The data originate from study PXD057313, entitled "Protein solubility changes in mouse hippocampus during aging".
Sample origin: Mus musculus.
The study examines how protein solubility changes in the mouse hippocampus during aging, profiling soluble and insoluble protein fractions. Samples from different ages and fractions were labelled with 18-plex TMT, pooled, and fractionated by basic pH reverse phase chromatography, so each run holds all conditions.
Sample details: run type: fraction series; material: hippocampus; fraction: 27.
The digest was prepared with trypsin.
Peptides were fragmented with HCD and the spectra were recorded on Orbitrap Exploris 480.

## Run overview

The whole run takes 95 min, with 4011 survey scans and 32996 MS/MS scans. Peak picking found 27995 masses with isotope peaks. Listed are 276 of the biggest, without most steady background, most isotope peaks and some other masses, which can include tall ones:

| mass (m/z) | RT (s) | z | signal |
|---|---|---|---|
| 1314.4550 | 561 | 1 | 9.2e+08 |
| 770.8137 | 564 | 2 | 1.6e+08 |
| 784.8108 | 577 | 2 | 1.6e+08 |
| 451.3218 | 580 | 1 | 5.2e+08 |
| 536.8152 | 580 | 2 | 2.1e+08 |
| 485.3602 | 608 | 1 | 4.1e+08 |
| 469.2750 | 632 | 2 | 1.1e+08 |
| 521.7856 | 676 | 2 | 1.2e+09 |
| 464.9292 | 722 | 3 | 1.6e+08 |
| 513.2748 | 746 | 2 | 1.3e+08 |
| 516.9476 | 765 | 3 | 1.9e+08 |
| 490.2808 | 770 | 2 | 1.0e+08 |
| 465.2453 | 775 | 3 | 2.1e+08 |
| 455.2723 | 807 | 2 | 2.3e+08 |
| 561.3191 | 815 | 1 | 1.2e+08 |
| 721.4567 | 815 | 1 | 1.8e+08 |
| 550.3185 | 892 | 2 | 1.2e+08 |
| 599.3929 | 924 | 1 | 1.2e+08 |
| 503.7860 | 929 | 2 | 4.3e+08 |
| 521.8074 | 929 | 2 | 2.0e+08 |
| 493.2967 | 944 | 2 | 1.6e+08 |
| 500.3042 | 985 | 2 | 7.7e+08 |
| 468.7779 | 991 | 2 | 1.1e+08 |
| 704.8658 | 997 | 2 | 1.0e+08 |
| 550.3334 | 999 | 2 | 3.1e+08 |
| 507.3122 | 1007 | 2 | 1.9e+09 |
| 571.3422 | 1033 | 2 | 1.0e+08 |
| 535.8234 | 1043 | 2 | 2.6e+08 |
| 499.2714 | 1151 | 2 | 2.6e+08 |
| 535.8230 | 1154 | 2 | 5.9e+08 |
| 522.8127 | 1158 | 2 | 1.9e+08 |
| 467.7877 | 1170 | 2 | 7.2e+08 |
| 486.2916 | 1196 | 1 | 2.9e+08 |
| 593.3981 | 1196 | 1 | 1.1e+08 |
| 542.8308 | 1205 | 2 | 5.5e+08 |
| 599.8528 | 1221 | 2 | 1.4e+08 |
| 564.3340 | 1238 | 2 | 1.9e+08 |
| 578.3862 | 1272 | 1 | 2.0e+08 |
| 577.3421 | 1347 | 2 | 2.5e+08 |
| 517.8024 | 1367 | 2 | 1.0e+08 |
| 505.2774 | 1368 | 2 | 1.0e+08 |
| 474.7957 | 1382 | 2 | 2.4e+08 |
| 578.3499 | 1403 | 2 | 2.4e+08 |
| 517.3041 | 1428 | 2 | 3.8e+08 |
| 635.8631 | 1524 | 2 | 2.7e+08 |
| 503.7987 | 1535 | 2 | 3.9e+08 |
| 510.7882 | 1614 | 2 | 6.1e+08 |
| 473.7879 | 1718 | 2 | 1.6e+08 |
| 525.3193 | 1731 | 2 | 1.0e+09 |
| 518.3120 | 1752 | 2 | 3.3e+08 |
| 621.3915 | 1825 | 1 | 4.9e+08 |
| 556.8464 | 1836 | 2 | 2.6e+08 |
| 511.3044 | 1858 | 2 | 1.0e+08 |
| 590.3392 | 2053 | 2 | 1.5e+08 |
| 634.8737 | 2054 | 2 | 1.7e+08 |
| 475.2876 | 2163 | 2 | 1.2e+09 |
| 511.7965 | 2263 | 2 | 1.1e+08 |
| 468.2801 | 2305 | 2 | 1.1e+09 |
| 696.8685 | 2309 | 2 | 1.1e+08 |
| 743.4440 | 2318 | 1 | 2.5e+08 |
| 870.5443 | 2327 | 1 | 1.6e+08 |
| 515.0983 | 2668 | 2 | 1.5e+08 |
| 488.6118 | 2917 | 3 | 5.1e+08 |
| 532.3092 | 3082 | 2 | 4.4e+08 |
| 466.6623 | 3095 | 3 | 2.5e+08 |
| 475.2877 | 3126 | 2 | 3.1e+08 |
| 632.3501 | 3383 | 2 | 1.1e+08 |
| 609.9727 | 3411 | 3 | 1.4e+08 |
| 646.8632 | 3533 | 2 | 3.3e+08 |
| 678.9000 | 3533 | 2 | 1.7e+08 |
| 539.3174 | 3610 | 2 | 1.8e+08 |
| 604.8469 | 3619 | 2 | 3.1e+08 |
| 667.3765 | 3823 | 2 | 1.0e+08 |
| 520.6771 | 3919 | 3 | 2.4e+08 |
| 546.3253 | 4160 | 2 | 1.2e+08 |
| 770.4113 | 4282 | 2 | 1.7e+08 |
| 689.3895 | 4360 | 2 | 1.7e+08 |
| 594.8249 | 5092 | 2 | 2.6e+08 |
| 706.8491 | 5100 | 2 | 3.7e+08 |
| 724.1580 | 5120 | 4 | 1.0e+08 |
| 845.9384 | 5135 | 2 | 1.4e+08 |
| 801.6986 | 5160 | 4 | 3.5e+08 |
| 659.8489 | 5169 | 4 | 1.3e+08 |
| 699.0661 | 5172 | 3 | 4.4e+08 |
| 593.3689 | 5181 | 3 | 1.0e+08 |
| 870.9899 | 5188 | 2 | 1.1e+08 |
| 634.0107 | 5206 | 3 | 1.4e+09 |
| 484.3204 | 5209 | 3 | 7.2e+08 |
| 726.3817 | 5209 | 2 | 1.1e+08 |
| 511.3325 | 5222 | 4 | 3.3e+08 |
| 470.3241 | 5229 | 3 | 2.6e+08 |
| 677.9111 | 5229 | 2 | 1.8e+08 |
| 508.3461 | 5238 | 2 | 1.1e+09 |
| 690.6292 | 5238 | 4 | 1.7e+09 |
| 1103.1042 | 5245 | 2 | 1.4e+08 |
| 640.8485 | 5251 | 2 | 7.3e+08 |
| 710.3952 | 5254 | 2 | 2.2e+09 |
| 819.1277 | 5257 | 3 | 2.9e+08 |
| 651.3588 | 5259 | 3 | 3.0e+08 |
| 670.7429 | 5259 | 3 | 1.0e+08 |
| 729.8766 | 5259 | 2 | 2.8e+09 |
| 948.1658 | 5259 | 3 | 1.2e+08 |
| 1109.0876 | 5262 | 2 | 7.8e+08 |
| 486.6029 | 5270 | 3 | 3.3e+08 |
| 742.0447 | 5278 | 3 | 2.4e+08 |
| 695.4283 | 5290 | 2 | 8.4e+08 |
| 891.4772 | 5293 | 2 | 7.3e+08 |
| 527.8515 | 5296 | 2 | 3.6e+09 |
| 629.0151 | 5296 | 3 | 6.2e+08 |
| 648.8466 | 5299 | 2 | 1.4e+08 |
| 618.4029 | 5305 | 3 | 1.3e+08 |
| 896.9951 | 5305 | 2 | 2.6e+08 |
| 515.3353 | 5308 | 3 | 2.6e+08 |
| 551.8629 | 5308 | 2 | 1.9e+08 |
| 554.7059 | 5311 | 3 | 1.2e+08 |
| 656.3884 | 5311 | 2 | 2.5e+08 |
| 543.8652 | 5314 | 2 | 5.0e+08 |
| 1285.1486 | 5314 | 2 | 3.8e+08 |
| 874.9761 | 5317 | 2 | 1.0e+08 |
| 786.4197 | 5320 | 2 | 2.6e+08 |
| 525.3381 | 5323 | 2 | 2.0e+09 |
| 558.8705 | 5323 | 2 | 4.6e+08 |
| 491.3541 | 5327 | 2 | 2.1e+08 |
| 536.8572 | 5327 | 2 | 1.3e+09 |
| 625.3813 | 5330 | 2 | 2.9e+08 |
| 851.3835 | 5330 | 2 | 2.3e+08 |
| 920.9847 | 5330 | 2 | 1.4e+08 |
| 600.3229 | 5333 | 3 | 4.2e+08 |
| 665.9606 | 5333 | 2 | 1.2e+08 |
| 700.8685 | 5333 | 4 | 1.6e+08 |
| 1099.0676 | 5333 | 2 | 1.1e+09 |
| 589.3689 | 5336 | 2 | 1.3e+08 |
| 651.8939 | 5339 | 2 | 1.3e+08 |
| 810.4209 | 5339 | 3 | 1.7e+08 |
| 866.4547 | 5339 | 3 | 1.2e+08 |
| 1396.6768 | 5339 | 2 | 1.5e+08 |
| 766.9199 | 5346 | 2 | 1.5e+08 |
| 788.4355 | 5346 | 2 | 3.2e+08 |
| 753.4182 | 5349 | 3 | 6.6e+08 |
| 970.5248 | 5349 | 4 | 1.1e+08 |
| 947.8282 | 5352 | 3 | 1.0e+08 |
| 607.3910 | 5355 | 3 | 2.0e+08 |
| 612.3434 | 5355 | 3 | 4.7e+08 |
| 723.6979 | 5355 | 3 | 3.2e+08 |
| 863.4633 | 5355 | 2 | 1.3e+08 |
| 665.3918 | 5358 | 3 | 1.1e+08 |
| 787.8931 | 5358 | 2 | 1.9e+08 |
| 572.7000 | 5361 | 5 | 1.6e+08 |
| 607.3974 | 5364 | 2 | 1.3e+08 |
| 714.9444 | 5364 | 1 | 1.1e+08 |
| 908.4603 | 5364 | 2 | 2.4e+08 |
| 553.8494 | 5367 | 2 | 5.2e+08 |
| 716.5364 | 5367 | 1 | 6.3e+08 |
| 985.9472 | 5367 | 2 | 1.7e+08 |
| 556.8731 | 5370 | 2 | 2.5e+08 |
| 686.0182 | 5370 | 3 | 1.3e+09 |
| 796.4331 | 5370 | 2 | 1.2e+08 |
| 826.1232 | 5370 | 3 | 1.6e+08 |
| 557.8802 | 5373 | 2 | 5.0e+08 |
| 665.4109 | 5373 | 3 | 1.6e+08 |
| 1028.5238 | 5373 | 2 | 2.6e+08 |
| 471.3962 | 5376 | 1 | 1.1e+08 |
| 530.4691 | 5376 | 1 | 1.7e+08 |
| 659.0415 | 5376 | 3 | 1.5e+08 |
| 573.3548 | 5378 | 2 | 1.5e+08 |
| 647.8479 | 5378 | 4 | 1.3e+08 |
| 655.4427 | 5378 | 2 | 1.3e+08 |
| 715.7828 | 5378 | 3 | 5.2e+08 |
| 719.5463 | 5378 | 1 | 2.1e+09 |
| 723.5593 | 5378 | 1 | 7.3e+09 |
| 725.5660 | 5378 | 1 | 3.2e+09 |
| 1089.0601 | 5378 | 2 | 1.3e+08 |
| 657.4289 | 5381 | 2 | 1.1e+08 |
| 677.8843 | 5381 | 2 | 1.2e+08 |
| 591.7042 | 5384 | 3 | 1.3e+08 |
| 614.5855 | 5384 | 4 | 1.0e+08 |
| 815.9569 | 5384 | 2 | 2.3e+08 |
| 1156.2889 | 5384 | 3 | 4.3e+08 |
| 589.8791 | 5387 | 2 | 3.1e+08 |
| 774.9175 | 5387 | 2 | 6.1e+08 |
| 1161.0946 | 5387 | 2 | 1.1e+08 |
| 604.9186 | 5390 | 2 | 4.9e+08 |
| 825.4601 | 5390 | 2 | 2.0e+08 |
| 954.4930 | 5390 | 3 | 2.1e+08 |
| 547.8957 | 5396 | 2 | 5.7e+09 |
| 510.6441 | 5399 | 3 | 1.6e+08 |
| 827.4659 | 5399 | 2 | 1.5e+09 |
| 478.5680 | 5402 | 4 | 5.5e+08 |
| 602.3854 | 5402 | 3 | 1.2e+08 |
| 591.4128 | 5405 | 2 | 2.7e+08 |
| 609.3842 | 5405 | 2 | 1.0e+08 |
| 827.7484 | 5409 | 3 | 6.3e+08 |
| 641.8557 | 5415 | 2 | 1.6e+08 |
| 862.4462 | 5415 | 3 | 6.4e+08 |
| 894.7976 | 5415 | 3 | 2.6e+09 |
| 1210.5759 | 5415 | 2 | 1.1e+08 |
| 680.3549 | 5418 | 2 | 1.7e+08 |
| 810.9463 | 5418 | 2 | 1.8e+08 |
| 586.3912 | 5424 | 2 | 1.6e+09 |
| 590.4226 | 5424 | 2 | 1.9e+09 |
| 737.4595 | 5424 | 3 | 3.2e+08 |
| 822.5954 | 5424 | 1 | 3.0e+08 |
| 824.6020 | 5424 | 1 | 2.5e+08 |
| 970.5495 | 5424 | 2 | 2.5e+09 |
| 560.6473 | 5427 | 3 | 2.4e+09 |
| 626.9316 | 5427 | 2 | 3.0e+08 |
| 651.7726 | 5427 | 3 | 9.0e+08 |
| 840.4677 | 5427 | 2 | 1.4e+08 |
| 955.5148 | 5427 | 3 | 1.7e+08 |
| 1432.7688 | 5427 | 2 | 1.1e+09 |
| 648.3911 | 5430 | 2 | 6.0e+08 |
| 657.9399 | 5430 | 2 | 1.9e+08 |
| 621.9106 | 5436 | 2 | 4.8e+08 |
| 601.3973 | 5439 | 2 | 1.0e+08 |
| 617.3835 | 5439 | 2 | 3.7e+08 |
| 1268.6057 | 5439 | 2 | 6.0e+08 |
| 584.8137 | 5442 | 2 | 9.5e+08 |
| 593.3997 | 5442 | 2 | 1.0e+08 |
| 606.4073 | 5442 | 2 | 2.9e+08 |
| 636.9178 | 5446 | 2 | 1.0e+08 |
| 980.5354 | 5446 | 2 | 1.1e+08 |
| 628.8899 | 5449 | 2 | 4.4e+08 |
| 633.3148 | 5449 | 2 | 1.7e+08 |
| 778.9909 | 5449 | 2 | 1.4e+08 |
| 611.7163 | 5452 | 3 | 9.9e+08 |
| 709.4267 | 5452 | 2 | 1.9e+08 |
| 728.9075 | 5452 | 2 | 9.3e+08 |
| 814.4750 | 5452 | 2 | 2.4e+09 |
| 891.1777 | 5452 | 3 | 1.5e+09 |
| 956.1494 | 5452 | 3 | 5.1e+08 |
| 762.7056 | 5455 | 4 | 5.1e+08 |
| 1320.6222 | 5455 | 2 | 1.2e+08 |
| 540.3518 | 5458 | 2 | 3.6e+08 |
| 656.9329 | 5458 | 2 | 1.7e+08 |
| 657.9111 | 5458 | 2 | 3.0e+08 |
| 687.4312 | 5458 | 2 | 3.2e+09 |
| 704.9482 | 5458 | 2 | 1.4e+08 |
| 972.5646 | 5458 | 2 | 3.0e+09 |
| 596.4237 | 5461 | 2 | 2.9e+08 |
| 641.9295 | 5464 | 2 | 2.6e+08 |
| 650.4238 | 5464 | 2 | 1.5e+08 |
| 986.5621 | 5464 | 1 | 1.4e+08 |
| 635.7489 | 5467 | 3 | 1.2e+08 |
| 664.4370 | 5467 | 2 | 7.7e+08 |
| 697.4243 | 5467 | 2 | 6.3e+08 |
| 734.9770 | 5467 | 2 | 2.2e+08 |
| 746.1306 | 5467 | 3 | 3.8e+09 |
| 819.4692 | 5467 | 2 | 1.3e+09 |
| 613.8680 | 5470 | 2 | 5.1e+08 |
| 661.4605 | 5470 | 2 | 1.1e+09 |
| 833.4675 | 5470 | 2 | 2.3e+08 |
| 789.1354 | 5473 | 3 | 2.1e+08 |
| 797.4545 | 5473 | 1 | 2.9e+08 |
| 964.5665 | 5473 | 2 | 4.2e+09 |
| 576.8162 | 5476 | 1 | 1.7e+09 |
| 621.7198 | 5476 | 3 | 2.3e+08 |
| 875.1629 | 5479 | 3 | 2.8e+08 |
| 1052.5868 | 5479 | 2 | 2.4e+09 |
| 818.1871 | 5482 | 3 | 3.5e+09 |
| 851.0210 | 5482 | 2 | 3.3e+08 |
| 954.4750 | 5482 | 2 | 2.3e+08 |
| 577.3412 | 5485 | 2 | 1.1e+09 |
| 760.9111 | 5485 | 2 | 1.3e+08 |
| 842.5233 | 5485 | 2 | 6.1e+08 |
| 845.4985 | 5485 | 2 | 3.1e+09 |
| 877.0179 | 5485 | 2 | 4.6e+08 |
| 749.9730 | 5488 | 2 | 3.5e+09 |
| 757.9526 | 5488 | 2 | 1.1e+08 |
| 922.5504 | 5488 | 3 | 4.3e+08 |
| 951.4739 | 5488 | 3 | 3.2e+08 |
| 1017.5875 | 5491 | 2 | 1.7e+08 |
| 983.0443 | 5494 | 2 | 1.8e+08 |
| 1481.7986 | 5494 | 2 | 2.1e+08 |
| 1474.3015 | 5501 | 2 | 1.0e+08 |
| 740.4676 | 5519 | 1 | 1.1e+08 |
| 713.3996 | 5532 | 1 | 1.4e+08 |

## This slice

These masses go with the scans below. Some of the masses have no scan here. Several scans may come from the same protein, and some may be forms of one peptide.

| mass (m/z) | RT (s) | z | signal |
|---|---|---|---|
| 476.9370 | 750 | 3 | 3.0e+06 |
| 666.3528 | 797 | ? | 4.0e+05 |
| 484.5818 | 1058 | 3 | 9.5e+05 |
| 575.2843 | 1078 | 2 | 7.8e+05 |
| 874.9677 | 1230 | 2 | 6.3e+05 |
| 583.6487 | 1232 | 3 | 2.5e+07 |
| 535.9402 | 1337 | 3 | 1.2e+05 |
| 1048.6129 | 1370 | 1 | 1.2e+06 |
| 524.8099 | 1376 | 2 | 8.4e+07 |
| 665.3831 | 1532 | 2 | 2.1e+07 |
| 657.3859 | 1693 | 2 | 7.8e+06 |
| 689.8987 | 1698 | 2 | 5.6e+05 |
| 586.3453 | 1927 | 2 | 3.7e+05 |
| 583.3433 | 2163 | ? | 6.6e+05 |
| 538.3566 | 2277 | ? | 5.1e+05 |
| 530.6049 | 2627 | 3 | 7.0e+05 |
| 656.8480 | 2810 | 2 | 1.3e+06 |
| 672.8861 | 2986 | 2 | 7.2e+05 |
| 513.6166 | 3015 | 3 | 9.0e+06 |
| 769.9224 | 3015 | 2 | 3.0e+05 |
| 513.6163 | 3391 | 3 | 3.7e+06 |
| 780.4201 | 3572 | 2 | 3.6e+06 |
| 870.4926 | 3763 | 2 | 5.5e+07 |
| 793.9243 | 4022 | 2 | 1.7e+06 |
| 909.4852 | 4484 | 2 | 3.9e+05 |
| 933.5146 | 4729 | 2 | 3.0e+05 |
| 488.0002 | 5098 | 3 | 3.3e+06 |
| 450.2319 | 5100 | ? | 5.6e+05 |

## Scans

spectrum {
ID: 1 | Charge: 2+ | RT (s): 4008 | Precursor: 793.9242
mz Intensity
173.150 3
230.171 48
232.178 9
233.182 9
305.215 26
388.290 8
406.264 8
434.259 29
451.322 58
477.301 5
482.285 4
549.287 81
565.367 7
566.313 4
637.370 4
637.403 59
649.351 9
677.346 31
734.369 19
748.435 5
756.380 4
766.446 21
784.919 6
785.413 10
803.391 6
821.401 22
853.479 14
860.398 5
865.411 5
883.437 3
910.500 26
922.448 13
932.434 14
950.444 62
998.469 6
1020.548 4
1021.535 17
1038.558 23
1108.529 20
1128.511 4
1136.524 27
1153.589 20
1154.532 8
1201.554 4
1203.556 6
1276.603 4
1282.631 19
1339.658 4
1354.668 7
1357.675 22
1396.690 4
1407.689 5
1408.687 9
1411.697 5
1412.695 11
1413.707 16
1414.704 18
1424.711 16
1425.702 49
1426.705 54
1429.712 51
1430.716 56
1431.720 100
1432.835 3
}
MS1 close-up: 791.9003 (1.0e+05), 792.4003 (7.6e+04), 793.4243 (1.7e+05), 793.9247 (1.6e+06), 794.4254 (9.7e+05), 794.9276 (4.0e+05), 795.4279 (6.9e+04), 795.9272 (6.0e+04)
Sequences that fit:
  [+304.2071]-EDQGSEWK[+304.2071], secure, 99%
From: Neuropilin-2 (Nrp2, O35375)
Fragment ions: y1 451.322 | y2 637.403 | y3 766.446 | y4 853.479 | y5 910.500 | y6 1038.558 | y7 1153.589 | b1 434.259 | b2 549.287 | b3 677.346 | b4 734.369 | b5 821.401 | b6 950.444 | b7 1136.524 | y3-H2O 748.435 | y6-H2O 1020.548 | y6-NH3 1021.535 | b5-H2O 803.391 | b6-H2O 932.434 | a1 406.264 | a3 649.351 | a6 922.448 | a7 1108.529 | p-H2O^2 784.919 | p-NH3^2 785.413 | intact tag 305.215

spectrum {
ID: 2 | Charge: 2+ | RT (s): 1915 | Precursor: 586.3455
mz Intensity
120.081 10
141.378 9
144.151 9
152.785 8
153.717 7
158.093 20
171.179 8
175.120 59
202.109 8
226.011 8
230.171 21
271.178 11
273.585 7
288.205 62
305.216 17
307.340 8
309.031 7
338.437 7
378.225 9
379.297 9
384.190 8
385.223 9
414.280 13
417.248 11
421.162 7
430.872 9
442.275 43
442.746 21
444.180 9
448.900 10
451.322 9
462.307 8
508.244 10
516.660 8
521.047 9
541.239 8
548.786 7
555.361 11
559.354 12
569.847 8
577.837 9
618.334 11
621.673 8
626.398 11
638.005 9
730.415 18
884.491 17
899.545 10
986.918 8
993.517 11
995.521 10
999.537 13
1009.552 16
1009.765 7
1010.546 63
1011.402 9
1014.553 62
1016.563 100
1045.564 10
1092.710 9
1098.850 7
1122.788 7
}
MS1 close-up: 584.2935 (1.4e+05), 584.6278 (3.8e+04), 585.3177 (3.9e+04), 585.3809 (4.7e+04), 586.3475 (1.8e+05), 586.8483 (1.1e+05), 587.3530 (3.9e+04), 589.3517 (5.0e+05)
Sequences that fit:
  [+304.2071]-HIAEELR, uncertain, 50%
  [+304.2071]-HLAEELR, uncertain, 50%
The I/L forms fit the peaks equally well.
From: Autophagy-related protein 16-1 (Atg16l1, Q8C0J2) (or a close relative)
Fragment ions for the leading candidate: y1 175.120 | y2 288.205 | y3 417.248 | y6 730.415 | b1 442.275 | b2 555.361 | b3 626.398 | b4^2 378.225 | b5 884.491 | b5^2 442.746 | y1-NH3 158.093 | y2-NH3 271.178 | a1 414.280 | p-NH3^2 577.837 | intact tag 305.216

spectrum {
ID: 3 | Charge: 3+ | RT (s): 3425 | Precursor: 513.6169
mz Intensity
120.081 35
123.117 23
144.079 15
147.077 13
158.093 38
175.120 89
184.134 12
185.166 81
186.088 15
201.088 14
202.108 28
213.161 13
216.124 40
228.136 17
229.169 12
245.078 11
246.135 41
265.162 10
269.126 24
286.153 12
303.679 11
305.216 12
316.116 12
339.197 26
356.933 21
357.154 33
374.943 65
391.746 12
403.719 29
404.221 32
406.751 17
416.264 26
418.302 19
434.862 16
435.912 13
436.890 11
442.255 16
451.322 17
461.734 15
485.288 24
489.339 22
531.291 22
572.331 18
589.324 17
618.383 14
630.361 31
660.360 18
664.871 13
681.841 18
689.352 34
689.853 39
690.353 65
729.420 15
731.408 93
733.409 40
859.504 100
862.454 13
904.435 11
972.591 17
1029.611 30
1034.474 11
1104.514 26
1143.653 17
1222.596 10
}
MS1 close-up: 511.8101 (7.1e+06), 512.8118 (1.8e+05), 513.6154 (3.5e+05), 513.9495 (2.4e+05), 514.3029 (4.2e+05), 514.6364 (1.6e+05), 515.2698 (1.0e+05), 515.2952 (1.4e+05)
Sequences that fit:
  [+304.2071]-LAEDEAFQRR, secure, 99%
From: Plectin (Plec, Q9QXS1)
Fragment ions: y1 175.120 | y4^2 303.679 | y5^2 339.197 | y6^2 403.719 | b1 418.302 | b2 489.339 | b3 618.383 | b4 733.409 | b5 862.454 | y1-NH3 158.093 | y3-NH3 442.255 | y4-NH3 589.324 | y5-NH3 660.360 | y7-NH3 904.435 | y9-NH3 1104.514 | int(AED) 316.116 | Imm-F 120.081 | intact tag 305.216

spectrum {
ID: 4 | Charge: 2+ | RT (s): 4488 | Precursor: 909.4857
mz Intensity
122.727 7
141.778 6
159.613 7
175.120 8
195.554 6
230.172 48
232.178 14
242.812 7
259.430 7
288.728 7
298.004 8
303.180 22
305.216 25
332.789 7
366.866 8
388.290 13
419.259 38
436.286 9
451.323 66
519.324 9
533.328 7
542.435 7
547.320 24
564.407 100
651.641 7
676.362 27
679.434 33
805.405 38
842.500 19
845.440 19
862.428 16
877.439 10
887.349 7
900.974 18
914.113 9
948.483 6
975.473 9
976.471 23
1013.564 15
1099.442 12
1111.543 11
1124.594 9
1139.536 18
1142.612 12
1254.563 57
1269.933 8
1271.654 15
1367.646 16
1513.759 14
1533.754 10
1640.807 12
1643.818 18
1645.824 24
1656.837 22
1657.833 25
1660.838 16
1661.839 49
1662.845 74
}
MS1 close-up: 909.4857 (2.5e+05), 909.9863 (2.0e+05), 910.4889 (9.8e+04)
Sequences that fit:
  [+304.2071]-NQEEGNYDLK[+304.2071], secure, 99%
From: Low-density lipoprotein receptor-related protein 11 (Lrp11, Q8CB67)
Fragment ions: y1 451.323 | y2 564.407 | y3 679.434 | y4 842.500 | y6 1013.564 | y7 1142.612 | y8 1271.654 | b1 419.259 | b2 547.320 | b3 676.362 | b4 805.405 | b5 862.428 | b6 976.471 | b7 1139.536 | b8 1254.563 | b9 1367.646 | y7-H2O 1124.594 | a2 519.324 | a7 1111.543 | p-NH3^2 900.974 | intact tag 305.216

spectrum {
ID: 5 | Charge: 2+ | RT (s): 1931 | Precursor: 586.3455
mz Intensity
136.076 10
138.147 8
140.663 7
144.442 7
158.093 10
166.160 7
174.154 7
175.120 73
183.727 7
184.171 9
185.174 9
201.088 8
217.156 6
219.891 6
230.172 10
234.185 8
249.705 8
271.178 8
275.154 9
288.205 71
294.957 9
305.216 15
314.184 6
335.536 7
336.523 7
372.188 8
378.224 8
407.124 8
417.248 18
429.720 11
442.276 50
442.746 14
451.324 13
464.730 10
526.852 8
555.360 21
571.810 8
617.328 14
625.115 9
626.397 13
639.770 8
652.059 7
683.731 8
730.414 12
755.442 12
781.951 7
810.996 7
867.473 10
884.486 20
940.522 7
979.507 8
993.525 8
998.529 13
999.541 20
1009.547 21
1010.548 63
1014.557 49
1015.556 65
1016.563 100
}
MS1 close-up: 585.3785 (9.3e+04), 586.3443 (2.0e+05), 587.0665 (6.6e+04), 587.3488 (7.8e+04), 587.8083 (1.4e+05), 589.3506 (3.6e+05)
Sequences that fit:
  [+304.2071]-HIAEELR, uncertain, 50%
  [+304.2071]-HLAEELR, uncertain, 50%
The I/L forms fit the peaks equally well.
From: Autophagy-related protein 16-1 (Atg16l1, Q8C0J2) (or a close relative)
Fragment ions for the leading candidate: y1 175.120 | y2 288.205 | y3 417.248 | y5 617.328 | y6 730.414 | b1 442.276 | b2 555.360 | b3 626.397 | b4 755.442 | b4^2 378.224 | b5 884.486 | b5^2 442.746 | y1-NH3 158.093 | y2-NH3 271.178 | intact tag 305.216

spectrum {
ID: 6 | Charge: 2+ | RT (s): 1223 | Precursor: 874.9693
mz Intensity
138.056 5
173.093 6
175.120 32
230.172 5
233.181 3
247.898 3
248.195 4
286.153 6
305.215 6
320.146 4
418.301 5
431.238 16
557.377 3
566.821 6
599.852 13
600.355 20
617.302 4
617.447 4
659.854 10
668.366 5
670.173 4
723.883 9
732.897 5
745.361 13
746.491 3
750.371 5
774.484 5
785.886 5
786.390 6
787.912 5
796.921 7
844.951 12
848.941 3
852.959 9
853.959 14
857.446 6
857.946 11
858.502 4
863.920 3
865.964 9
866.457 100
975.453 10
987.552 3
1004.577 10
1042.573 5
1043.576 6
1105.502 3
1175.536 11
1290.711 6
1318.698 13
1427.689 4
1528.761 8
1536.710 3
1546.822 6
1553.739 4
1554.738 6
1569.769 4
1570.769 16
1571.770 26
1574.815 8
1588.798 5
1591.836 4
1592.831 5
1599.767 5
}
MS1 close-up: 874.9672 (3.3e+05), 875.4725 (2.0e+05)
Sequences that fit:
  [+304.2071]-LRAETEQGEQQR, secure, 99%
From: Plectin (Plec, Q9QXS1)
Fragment ions: y1 175.120 | y3 431.238 | y5 617.302 | y6 745.361 | y8 975.453 | y10 1175.536 | b1 418.301 | b4 774.484 | b6 1004.577 | b7^2 566.821 | b9 1318.698 | b9^2 659.854 | b10^2 723.883 | b11 1574.815 | b11^2 787.912 | y2-NH3 286.153 | b2-NH3 557.377 | b5-NH3 858.502 | b6-NH3 987.552 | a3 617.447 | a4 746.491 | a9 1290.711 | a11 1546.822 | p-H2O^2 865.964 | p-NH3^2 866.457 | intact tag 305.215

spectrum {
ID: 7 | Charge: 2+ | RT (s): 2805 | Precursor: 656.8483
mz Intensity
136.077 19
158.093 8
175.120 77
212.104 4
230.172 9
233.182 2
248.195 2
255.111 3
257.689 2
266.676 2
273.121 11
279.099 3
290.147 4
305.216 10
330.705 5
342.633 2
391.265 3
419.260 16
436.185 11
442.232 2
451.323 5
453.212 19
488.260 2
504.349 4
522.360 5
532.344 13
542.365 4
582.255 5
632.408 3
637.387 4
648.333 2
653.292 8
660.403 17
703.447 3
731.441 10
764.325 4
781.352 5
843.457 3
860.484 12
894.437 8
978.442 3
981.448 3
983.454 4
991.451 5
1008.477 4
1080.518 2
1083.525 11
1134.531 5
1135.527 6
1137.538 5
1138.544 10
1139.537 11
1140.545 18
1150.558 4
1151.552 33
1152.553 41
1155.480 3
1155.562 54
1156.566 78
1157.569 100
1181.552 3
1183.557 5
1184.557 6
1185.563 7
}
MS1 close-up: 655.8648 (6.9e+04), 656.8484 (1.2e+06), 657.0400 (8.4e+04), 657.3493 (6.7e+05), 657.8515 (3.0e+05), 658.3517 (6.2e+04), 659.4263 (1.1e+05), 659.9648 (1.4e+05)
Sequences that fit:
  [+304.2071]-NLQAEYDR, secure, 99%
From: Dystrophin (Dmd, P11531)
Fragment ions: y1 175.120 | y2 290.147 | y3 453.212 | y4 582.255 | y5 653.292 | y6 781.352 | y7 894.437 | b1 419.260 | b2 532.344 | b3 660.403 | b4 731.441 | b5 860.484 | y1-NH3 158.093 | y2-NH3 273.121 | y3-NH3 436.185 | y6-NH3 764.325 | b5-NH3 843.457 | a1 391.265 | a2 504.349 | a3 632.408 | a4 703.447 | p-NH3^2 648.333 | int(LQAE) 442.232 | Imm-Y 136.077 | intact tag 305.216

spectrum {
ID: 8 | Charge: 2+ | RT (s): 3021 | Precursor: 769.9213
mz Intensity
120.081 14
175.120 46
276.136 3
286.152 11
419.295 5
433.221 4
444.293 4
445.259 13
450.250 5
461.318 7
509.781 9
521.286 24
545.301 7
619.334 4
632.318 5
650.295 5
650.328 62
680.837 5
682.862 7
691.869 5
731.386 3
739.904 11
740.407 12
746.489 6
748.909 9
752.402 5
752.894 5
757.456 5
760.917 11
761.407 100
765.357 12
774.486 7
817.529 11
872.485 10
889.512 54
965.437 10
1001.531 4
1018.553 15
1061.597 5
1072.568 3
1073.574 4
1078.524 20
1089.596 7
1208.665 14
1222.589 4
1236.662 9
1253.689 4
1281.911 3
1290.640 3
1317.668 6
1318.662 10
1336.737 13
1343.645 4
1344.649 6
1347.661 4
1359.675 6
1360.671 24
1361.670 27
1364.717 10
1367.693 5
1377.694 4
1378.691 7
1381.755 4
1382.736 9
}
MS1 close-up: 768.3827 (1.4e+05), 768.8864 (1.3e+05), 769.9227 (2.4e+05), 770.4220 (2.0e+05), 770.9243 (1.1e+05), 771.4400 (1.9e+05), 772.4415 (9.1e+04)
Sequences that fit:
  [+304.2071]-RLAEDEAFQR, secure, 99%
From: Plectin (Plec, Q9QXS1)
Fragment ions: y1 175.120 | y3 450.250 | y4 521.286 | y5 650.328 | y6 765.357 | y8 965.437 | y9 1078.524 | b1 461.318 | b4 774.486 | b5 889.512 | b5^2 445.259 | b6 1018.553 | b6^2 509.781 | b7 1089.596 | b7^2 545.301 | b8 1236.662 | b9 1364.717 | b9^2 682.862 | y2-NH3 286.152 | y3-NH3 433.221 | y5-H2O 632.318 | b4-NH3 757.456 | b5-NH3 872.485 | b6-NH3 1001.531 | b7-NH3 1072.568 | a4 746.489 | a7 1061.597 | a8 1208.665 | p-H2O^2 760.917 | p-NH3^2 761.407 | int(FQ) 276.136 | Imm-F 120.081 | b7-NH3 M+1 1073.574

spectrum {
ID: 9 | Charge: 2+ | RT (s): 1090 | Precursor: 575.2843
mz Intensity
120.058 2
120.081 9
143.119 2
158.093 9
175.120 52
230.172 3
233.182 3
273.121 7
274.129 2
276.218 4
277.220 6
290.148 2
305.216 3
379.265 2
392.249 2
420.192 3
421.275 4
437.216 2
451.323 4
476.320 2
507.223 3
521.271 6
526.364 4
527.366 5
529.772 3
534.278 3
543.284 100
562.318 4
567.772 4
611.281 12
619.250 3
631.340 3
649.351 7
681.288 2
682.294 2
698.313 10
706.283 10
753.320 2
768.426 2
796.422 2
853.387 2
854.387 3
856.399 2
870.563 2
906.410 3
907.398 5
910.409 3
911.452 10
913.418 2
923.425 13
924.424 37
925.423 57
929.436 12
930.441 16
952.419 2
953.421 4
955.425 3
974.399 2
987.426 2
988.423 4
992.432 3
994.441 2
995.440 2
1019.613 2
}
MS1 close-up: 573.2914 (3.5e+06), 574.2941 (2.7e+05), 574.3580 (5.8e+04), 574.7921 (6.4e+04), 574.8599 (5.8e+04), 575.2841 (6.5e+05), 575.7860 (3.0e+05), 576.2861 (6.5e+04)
Sequences that fit:
  [+304.2071]-M[+15.9949]SSSFDR, secure, 99%
From: Myelin expression factor 2 (Myef2, Q8C854)
Fragment ions: y1 175.120 | y2 290.148 | y3 437.216 | y5 611.281 | y6 698.313 | y1-NH3 158.093 | y2-NH3 273.121 | y3-NH3 420.192 | y4-NH3 507.223 | y6-NH3 681.288 | b2-H2O 521.271 | b3-CH4SO 562.318 | b4-CH4SO 649.351 | b5-CH4SO 796.422 | b6-CH4SO 911.452 | p-CH4SO^2 543.284 | Imm-F 120.081 | intact tag 305.216

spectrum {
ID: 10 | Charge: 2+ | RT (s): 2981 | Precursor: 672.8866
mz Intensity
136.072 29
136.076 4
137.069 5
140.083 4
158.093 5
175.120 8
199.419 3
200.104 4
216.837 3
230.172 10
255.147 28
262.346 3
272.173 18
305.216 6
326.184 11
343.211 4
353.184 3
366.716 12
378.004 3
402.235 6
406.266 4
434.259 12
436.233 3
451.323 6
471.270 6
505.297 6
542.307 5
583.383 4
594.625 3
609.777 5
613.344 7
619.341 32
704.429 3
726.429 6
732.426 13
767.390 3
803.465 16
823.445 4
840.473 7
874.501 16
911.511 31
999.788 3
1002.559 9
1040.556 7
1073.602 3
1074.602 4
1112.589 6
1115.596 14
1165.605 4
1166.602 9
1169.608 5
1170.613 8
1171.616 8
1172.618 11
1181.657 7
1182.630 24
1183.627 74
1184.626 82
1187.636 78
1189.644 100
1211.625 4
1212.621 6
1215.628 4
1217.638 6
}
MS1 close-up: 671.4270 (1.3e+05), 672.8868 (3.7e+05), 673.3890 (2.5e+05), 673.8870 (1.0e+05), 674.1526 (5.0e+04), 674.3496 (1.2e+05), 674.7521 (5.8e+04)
Sequences that fit:
  [+304.2071]-EANLAAQAPR, secure, 99%
From: Necdin (Ndn, P25233)
Fragment ions: y1 175.120 | y2 272.173 | y3 343.211 | y4 471.270 | y5 542.307 | y6 613.344 | y7 726.429 | y8 840.473 | y9 911.511 | b1 434.259 | b2 505.297 | b3 619.341 | b4 732.426 | b5 803.465 | b6 874.501 | b7 1002.559 | b8 1073.602 | y1-NH3 158.093 | y2-NH3 255.147 | y3-NH3 326.184 | y8-NH3 823.445 | a1 406.266 | a4 704.429 | intact tag 305.216 | b8 M+1 1074.602

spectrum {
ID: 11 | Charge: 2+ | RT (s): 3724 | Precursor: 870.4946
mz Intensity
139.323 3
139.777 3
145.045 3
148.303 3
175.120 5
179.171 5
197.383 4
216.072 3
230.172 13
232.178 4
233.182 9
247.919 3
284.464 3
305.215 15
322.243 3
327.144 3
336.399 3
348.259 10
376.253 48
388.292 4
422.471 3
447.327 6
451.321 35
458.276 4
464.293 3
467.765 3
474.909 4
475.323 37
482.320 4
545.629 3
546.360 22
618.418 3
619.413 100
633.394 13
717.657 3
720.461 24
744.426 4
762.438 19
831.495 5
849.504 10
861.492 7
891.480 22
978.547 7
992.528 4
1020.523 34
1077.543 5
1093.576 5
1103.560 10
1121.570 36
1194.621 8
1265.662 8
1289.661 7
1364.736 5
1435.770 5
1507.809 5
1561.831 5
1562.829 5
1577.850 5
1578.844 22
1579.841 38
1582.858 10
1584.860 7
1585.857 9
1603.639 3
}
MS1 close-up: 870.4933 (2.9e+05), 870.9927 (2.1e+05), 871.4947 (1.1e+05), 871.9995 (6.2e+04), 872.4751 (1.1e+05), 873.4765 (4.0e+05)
Sequences that fit:
  [+304.2071]-AVASEEETPAK[+304.2071], secure, 99%
From: Neurofilament heavy polypeptide (Nefh, P19246)
Fragment ions: y1 451.321 | y3 619.413 | y4 720.461 | y5 849.504 | y6 978.547 | y8 1194.621 | y9 1265.662 | y10 1364.736 | b1 376.253 | b2 475.323 | b3 546.360 | b4 633.394 | b5 762.438 | b6 891.480 | b7 1020.523 | b8 1121.570 | b10 1289.661 | y5-H2O 831.495 | b5-H2O 744.426 | b8-H2O 1103.560 | a1 348.259 | a2 447.327 | a7 992.528 | a8 1093.576 | p-H2O^2 861.492 | intact tag 305.215

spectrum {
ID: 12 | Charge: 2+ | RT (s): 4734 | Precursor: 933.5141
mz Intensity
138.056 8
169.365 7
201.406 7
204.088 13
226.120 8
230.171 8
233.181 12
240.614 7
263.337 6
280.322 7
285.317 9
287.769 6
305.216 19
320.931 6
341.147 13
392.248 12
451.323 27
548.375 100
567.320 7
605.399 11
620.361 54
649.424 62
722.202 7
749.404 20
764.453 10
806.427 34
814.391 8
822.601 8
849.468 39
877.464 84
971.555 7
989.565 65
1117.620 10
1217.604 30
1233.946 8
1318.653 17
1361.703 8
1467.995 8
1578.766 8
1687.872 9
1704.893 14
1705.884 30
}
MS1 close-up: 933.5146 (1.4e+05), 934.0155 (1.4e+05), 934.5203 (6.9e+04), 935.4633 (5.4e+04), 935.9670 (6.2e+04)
Sequences that fit:
  [+304.2071]-SLDEGAPQDTPK[+304.2071], secure, 99%
From: RNA exonuclease 1 homolog (Rexo1, Q7TT28)
Fragment ions: y1 451.323 | y2 548.375 | y3 649.424 | y4 764.453 | y6 989.565 | y8 1117.620 | y10 1361.703 | b1 392.248 | b3 620.361 | b4 749.404 | b5 806.427 | b6 877.464 | b9 1217.604 | b10 1318.653 | y6-H2O 971.555 | a6 849.468 | int(PQ) 226.120 | int(PQD) 341.147 | intact tag 305.216

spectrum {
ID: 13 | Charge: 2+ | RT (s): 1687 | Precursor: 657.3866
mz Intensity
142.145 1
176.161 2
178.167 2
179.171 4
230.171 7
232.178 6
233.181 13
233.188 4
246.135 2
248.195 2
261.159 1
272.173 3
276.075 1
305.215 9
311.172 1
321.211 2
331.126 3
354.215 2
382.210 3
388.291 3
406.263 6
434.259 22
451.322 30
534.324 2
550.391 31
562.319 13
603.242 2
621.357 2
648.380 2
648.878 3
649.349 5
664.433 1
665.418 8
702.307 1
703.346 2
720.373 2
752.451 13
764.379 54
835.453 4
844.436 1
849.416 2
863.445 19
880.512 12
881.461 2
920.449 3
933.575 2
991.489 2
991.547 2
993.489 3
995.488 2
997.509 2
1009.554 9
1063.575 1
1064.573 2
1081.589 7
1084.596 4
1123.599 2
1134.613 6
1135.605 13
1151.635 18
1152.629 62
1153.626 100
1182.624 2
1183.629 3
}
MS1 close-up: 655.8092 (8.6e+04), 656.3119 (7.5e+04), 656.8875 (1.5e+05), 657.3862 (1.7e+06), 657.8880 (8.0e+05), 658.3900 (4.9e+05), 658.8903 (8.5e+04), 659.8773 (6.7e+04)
Sequences that fit:
  [+304.2071]-AADSDVK[+304.2071], uncertain, 50%
From: Family with sequence similarity 181, member A (Fam181a, J3QNB7), if the peptide is right
Fragment ions: y1 451.322 | y2 550.391 | y3 665.418 | y4 752.451 | b3 562.319 | b4 649.349 | b5 764.379 | b6 863.445 | a3 534.324 | a4 621.357 | a6 835.453 | p-H2O^2 648.380 | p-NH3^2 648.878 | intact tag 305.215

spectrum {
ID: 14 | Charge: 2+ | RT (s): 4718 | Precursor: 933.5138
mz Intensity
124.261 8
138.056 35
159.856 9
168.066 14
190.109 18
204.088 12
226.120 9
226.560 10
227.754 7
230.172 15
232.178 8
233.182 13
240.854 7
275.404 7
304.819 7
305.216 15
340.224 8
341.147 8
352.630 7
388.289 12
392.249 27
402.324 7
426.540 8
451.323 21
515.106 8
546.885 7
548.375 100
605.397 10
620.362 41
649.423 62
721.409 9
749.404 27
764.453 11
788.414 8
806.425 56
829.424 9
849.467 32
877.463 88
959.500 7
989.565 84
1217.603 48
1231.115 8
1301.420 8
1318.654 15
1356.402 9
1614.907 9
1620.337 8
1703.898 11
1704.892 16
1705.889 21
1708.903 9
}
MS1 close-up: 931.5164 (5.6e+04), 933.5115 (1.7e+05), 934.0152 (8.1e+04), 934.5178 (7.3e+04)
The same precursor as scan 12 and at about the same time. The peaks in common include scan 12's b6, b9, b10, y1, y2, y3, y4 and y6.
Sequences that fit:
  [+304.2071]-SLDEGAPQDTPK[+304.2071], secure, 99%
From: RNA exonuclease 1 homolog (Rexo1, Q7TT28)
Fragment ions: y1 451.323 | y2 548.375 | y3 649.423 | y4 764.453 | y6 989.565 | b1 392.249 | b3 620.362 | b4 749.404 | b5 806.425 | b6 877.463 | b9 1217.603 | b10 1318.654 | b5-H2O 788.414 | a4 721.409 | a6 849.467 | int(PQ) 226.120 | int(PQD) 341.147 | intact tag 305.216

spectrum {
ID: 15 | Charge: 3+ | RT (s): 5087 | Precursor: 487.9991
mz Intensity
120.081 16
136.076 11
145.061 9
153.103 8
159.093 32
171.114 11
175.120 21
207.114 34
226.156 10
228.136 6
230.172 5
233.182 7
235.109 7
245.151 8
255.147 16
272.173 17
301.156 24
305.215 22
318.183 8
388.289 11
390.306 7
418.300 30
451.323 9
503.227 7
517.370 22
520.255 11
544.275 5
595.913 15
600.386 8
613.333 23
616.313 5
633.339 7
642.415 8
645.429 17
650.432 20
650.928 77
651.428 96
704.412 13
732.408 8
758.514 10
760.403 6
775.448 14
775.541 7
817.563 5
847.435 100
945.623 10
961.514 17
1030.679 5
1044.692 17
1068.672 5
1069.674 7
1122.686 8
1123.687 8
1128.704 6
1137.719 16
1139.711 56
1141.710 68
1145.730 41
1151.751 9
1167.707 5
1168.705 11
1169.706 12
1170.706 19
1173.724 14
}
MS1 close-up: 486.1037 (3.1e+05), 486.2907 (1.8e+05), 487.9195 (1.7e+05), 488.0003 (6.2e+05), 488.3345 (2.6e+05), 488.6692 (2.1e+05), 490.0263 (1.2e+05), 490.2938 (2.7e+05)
Sequences that fit:
  [+304.2071]-IVQLK[+304.2071]PR, secure, 99%
From: Plectin (Plec, Q9QXS1) (or a close relative)
Fragment ions: y1 175.120 | y2 272.173 | y4 817.563 | y5 945.623 | y6 1044.692 | b1 418.300 | b2 517.370 | b3 645.429 | b4 758.514 | b5^2 595.913 | y2-NH3 255.147 | a1 390.306 | intact tag 305.215

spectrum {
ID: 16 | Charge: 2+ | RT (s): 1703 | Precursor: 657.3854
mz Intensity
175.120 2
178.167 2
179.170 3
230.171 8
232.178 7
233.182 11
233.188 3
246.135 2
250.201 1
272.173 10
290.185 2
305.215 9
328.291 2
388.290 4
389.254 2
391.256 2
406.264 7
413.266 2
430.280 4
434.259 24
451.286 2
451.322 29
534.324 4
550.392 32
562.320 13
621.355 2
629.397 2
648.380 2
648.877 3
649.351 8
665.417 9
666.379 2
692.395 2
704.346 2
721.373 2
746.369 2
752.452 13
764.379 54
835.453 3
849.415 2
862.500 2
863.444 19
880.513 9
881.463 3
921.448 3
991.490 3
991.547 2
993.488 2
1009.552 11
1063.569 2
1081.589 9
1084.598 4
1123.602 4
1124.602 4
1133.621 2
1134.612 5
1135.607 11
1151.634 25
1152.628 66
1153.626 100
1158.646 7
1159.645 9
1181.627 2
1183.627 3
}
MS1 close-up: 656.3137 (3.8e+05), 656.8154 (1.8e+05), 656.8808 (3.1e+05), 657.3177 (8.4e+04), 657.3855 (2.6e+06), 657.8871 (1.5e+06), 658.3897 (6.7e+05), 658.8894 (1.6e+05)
Sequences that fit: no peptide assigned

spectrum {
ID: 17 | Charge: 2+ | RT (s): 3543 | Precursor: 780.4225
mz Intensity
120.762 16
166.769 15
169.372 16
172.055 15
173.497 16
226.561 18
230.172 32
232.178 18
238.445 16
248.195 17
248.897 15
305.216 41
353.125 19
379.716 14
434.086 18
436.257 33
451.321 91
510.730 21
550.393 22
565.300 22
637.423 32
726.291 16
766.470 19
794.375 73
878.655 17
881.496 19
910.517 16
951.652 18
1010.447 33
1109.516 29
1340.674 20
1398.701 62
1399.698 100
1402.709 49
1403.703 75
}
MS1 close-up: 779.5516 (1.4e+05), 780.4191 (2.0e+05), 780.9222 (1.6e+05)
Sequences that fit:
  [+304.2071]-MENDESVK[+304.2071], secure, 99%
From: Myelin expression factor 2 (Myef2, Q8C854)
Fragment ions: y1 451.321 | y2 550.393 | y3 637.423 | y4 766.470 | y5 881.496 | b1 436.257 | b2 565.300 | b4 794.375 | b6 1010.447 | b7 1109.516 | intact tag 305.216

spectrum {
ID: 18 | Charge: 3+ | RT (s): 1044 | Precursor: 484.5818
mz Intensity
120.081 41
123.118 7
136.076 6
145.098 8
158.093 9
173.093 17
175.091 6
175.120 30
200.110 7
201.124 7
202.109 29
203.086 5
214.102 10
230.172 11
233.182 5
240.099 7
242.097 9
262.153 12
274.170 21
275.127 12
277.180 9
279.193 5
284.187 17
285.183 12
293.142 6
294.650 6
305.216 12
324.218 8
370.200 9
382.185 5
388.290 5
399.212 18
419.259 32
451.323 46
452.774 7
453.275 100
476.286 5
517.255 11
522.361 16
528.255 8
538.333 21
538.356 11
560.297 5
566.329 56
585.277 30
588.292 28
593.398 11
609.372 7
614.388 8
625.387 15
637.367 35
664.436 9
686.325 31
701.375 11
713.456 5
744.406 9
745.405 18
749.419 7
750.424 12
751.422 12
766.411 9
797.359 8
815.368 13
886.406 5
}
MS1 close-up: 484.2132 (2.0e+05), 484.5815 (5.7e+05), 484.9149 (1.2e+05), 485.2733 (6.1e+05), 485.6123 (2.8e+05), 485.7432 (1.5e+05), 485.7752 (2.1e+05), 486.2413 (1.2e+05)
Sequences that fit:
  [+304.2071]-GGFAETGEHSR, secure, 99%
From: G patch domain-containing protein 2 (Gpatch2, Q7TQC7)
Fragment ions: y1 175.120 | y2 262.153 | y3 399.212 | y3^2 200.110 | y4 528.255 | y5 585.277 | y5^2 293.142 | y6 686.325 | y7 815.368 | y8 886.406 | b2 419.259 | b3 566.329 | b4 637.367 | b5 766.411 | y1-NH3 158.093 | y3-NH3 382.185 | y7-H2O 797.359 | a3 538.333 | a4 609.372 | Imm-F 120.081 | intact tag 305.216

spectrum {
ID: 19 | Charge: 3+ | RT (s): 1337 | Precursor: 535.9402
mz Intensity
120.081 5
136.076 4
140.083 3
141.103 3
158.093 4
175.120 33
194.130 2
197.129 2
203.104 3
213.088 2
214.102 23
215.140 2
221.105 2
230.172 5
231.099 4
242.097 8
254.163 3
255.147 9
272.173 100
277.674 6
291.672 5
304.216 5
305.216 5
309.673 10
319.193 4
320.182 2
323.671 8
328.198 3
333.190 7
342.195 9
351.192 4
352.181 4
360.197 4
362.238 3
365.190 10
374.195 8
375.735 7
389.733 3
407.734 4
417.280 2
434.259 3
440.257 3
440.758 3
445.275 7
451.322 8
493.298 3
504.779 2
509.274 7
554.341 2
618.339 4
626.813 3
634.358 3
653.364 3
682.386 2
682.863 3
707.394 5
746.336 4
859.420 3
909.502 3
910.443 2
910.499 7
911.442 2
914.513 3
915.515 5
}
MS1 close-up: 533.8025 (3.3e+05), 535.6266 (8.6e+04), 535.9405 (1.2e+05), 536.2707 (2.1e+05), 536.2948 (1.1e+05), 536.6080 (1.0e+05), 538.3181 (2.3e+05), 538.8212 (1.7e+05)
Sequences that fit:
  [+304.2071]-GM[+15.9949]HTLTEEDPR, probable, 90%
From: Tau-tubulin kinase 1 (Ttbk1, Q6PCN3)
Fragment ions: y1 175.120 | y2 272.173 | y6 746.336 | y7 859.420 | b1 362.238 | b2 509.274 | b3^2 323.671 | b4^2 374.195 | y1-NH3 158.093 | y2-H2O 254.163 | y2-NH3 255.147 | b2-CH4SO 445.275 | b4-H2O^2 365.190 | a3 618.339 | int(TL-H2O) 197.129 | int(TE-CO) 203.104 | int(DP) 213.088 | int(TL) 215.140 | int(TE) 231.099 | intact tag 305.216

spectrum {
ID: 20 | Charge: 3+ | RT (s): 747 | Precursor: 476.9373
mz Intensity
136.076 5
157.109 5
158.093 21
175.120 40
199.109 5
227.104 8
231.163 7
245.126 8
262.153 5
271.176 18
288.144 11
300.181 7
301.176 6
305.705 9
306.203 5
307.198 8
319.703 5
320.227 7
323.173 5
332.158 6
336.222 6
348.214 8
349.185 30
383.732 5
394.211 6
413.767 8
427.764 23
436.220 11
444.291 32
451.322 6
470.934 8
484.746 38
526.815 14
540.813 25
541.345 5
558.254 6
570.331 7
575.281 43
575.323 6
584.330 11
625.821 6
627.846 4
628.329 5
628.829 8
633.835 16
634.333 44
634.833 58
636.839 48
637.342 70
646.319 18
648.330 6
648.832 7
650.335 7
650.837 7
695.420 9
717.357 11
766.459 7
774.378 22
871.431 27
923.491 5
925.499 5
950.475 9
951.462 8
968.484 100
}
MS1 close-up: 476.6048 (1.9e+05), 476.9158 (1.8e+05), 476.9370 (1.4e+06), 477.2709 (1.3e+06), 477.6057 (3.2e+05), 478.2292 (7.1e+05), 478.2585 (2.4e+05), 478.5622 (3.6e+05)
Sequences that fit:
  [+304.2071]-RPPGAAPESSR, secure, 99%
From: Uncharacterized protein C6orf47 homolog (D17h6s53e, Q9Z1R4)
Fragment ions: y1 175.120 | y2 262.153 | y3 349.185 | y5 575.281 | y5^2 288.144 | y6 646.319 | y7 717.357 | y8 774.378 | y9 871.431 | y9^2 436.220 | y10 968.484 | y10^2 484.746 | b1^2 231.163 | b6^2 427.764 | b8^2 540.813 | b9^2 584.330 | b10^2 627.846 | y1-H2O 157.109 | y1-NH3 158.093 | y2-NH3 245.126 | y3-NH3 332.158 | y5-NH3 558.254 | y10-H2O 950.475 | y10-NH3 951.462 | b2-NH3 541.345 | b2-NH3^2 271.176 | b3-NH3^2 319.703 | b4-NH3 695.420 | b4-NH3^2 348.214 | b5-NH3 766.459 | b5-NH3^2 383.732 | b9-H2O^2 575.323 | p-H2O^3 470.934 | int(PE-CO) 199.109 | int(PE) 227.104 | int(PPGA) 323.173 | int(PPGAA) 394.211

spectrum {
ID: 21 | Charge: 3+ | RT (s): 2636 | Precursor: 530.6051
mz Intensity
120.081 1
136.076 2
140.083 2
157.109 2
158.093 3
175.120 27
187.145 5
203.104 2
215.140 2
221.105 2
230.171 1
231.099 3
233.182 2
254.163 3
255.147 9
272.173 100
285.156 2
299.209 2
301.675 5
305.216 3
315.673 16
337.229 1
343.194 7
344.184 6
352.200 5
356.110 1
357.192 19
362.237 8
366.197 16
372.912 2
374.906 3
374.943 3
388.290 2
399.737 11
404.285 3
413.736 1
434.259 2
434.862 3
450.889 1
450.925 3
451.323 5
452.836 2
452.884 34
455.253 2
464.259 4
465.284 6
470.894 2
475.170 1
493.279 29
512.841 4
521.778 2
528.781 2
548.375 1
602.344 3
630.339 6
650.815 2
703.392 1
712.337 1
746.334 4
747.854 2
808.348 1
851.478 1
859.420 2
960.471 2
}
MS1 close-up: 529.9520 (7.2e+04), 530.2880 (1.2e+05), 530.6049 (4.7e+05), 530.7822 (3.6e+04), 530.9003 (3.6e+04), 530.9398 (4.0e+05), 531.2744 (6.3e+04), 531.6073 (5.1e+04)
Relative to scan 19, the neutral mass is about 16.01 Da lighter. Recurring here: scan 19's b1, y1, y2, y6 and y7. Shifted by that mass, divided by the ion's charge: that scan's b2 to 493.279, b3^2 to 315.673, b4^2 to 366.197.
Sequences that fit:
  [+304.2071]-GMHTLTEEDPR, secure, 99%
From: Tau-tubulin kinase 1 (Ttbk1, Q6PCN3)
Fragment ions: y1 175.120 | y2 272.173 | y6 746.334 | y7 859.420 | y8 960.471 | b1 362.237 | b2 493.279 | b3 630.339 | b3^2 315.673 | b4^2 366.197 | y1-H2O 157.109 | y1-NH3 158.093 | y2-H2O 254.163 | y2-NH3 255.147 | b4-H2O^2 357.192 | b5-H2O^2 413.736 | b6-H2O^2 464.259 | b7-H2O^2 528.781 | b9-H2O^2 650.815 | a2 465.284 | a3 602.344 | int(TL-CO) 187.145 | int(TE-CO) 203.104 | int(TL) 215.140 | int(TE) 231.099 | int(LTE) 344.184 | int(HTL) 352.200 | int(TEED) 475.170 | intact tag 305.216

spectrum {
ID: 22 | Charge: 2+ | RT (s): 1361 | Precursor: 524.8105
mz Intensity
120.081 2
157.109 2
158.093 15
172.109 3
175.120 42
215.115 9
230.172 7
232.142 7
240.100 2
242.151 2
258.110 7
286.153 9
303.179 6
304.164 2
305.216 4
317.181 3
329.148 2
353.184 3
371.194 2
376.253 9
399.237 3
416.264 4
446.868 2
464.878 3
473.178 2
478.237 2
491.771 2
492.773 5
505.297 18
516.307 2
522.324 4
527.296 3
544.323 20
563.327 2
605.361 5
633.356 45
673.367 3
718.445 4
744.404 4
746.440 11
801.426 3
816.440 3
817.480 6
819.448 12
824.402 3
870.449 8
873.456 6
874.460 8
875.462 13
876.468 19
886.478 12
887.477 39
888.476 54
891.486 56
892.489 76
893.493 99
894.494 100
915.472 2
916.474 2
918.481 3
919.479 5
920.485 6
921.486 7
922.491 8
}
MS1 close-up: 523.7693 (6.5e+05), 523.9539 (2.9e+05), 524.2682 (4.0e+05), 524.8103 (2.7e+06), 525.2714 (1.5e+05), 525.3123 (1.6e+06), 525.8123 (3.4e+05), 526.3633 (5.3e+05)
Sequences that fit:
  [+304.2071]-AEQIAGR, secure, 99%
From: Phytanoyl-CoA hydroxylase-interacting protein (Phyhip, Q8K0S0)
Fragment ions: y1 175.120 | y2 232.142 | y3 303.179 | y4 416.264 | y5 544.323 | y6 673.367 | b1 376.253 | b2 505.297 | b3 633.356 | b4 746.440 | b5 817.480 | y1-H2O 157.109 | y1-NH3 158.093 | y2-NH3 215.115 | y3-NH3 286.153 | y4-NH3 399.237 | y5-NH3 527.296 | a3 605.361 | a4 718.445 | int(IAG) 242.151 | int(EQI-H2O) 353.184 | int(EQI) 371.194 | intact tag 305.216

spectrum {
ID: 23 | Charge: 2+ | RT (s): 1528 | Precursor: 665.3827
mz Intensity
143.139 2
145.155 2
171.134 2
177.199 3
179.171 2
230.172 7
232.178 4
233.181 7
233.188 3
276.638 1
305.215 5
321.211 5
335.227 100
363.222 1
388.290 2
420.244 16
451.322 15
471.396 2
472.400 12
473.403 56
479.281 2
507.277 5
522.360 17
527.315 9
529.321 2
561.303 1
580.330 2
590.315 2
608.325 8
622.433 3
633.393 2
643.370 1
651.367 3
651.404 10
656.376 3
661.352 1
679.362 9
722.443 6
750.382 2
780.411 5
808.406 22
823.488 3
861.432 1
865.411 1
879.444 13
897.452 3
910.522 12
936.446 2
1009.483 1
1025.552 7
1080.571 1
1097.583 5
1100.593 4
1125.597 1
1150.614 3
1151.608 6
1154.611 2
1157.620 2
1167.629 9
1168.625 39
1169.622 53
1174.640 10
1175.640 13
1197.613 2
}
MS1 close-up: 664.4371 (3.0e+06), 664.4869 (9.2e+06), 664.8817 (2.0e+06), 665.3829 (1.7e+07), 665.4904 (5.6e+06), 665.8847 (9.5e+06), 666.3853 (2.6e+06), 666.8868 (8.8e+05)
Sequences that fit:
  [+304.2071]-DSTAEAK[+304.2071], secure, 99%
From: Neurofilament heavy polypeptide (Nefh, P19246)
Fragment ions: y1 451.322 | y2 522.360 | y3 651.404 | y4 722.443 | y5 823.488 | y6 910.522 | b1 420.244 | b2 507.277 | b3 608.325 | b4 679.362 | b5 808.406 | b6 879.444 | y3-H2O 633.393 | b3-H2O 590.315 | b4-H2O 661.352 | b6-H2O 861.432 | a2 479.281 | a3 580.330 | a4 651.367 | a5 780.411 | p-H2O^2 656.376 | intact tag 305.215

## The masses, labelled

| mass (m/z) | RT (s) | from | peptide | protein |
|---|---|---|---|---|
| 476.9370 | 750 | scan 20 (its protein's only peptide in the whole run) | [+304.2071]-RPPGAAPESSR | D17h6s53e (rests on one peptide) |
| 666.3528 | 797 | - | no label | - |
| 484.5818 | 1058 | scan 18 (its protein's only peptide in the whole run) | [+304.2071]-GGFAETGEHSR | Gpatch2 (rests on one peptide) |
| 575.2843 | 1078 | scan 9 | [+304.2071]-M[+15.9949]SSSFDR | Myef2 |
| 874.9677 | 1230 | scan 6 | [+304.2071]-LRAETEQGEQQR | Plec |
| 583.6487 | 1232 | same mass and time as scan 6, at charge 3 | [+304.2071]-LRAETEQGEQQR | Plec |
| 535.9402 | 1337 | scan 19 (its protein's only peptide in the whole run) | [+304.2071]-GM[+15.9949]HTLTEEDPR | Ttbk1 (rests on one peptide) |
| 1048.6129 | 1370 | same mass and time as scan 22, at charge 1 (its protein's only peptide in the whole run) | [+304.2071]-AEQIAGR | Phyhip (rests on one peptide) |
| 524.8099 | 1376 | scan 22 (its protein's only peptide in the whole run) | [+304.2071]-AEQIAGR | Phyhip (rests on one peptide) |
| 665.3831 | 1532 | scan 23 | [+304.2071]-DSTAEAK[+304.2071] | Nefh |
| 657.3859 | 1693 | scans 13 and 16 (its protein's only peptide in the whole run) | [+304.2071]-AADSDVK[+304.2071] (only a guess) | Fam181a, if the peptide is right (rests on one peptide) |
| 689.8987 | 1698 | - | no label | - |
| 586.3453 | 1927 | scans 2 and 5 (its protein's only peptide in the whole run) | [+304.2071]-HIAEELR (I or L uncertain) | Atg16l1 (or a close relative) (rests on one peptide) |
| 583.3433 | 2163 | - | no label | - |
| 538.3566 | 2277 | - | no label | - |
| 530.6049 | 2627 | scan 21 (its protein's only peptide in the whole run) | [+304.2071]-GMHTLTEEDPR | Ttbk1 (rests on one peptide) |
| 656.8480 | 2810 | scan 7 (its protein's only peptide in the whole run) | [+304.2071]-NLQAEYDR | Dmd (rests on one peptide) |
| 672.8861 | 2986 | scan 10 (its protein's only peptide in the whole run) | [+304.2071]-EANLAAQAPR | Ndn (rests on one peptide) |
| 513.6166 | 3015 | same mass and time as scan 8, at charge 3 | [+304.2071]-RLAEDEAFQR | Plec |
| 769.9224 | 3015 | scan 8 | [+304.2071]-RLAEDEAFQR | Plec |
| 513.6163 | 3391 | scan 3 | [+304.2071]-LAEDEAFQRR | Plec |
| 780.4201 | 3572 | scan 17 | [+304.2071]-MENDESVK[+304.2071] | Myef2 |
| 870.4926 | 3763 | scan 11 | [+304.2071]-AVASEEETPAK[+304.2071] | Nefh |
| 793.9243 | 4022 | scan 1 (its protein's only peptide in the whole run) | [+304.2071]-EDQGSEWK[+304.2071] | Nrp2 (rests on one peptide) |
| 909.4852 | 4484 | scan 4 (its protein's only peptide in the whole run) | [+304.2071]-NQEEGNYDLK[+304.2071] | Lrp11 (rests on one peptide) |
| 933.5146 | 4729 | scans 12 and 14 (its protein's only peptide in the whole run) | [+304.2071]-SLDEGAPQDTPK[+304.2071] | Rexo1 (rests on one peptide) |
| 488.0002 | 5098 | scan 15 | [+304.2071]-IVQLK[+304.2071]PR | Plec (or a close relative) |
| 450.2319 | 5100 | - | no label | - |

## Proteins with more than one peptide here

- Scans 3, 6, 8 and 15: 4 peptides of Plectin (Plec, Q9QXS1). These scans cover residues 936-942, 1863-1874 and 2013-2023 of its 4691 residues. 1 of the peptides could also come from a close relative.
- Scans 9 and 17: 2 peptides of Myelin expression factor 2 (Myef2, Q8C854). These scans cover residues 45-52 and 471-477 of its 591 residues.
- Scans 11 and 23: 2 peptides of Neurofilament heavy polypeptide (Nefh, P19246). These scans cover residues 946-952 and 962-972 of its 1090 residues.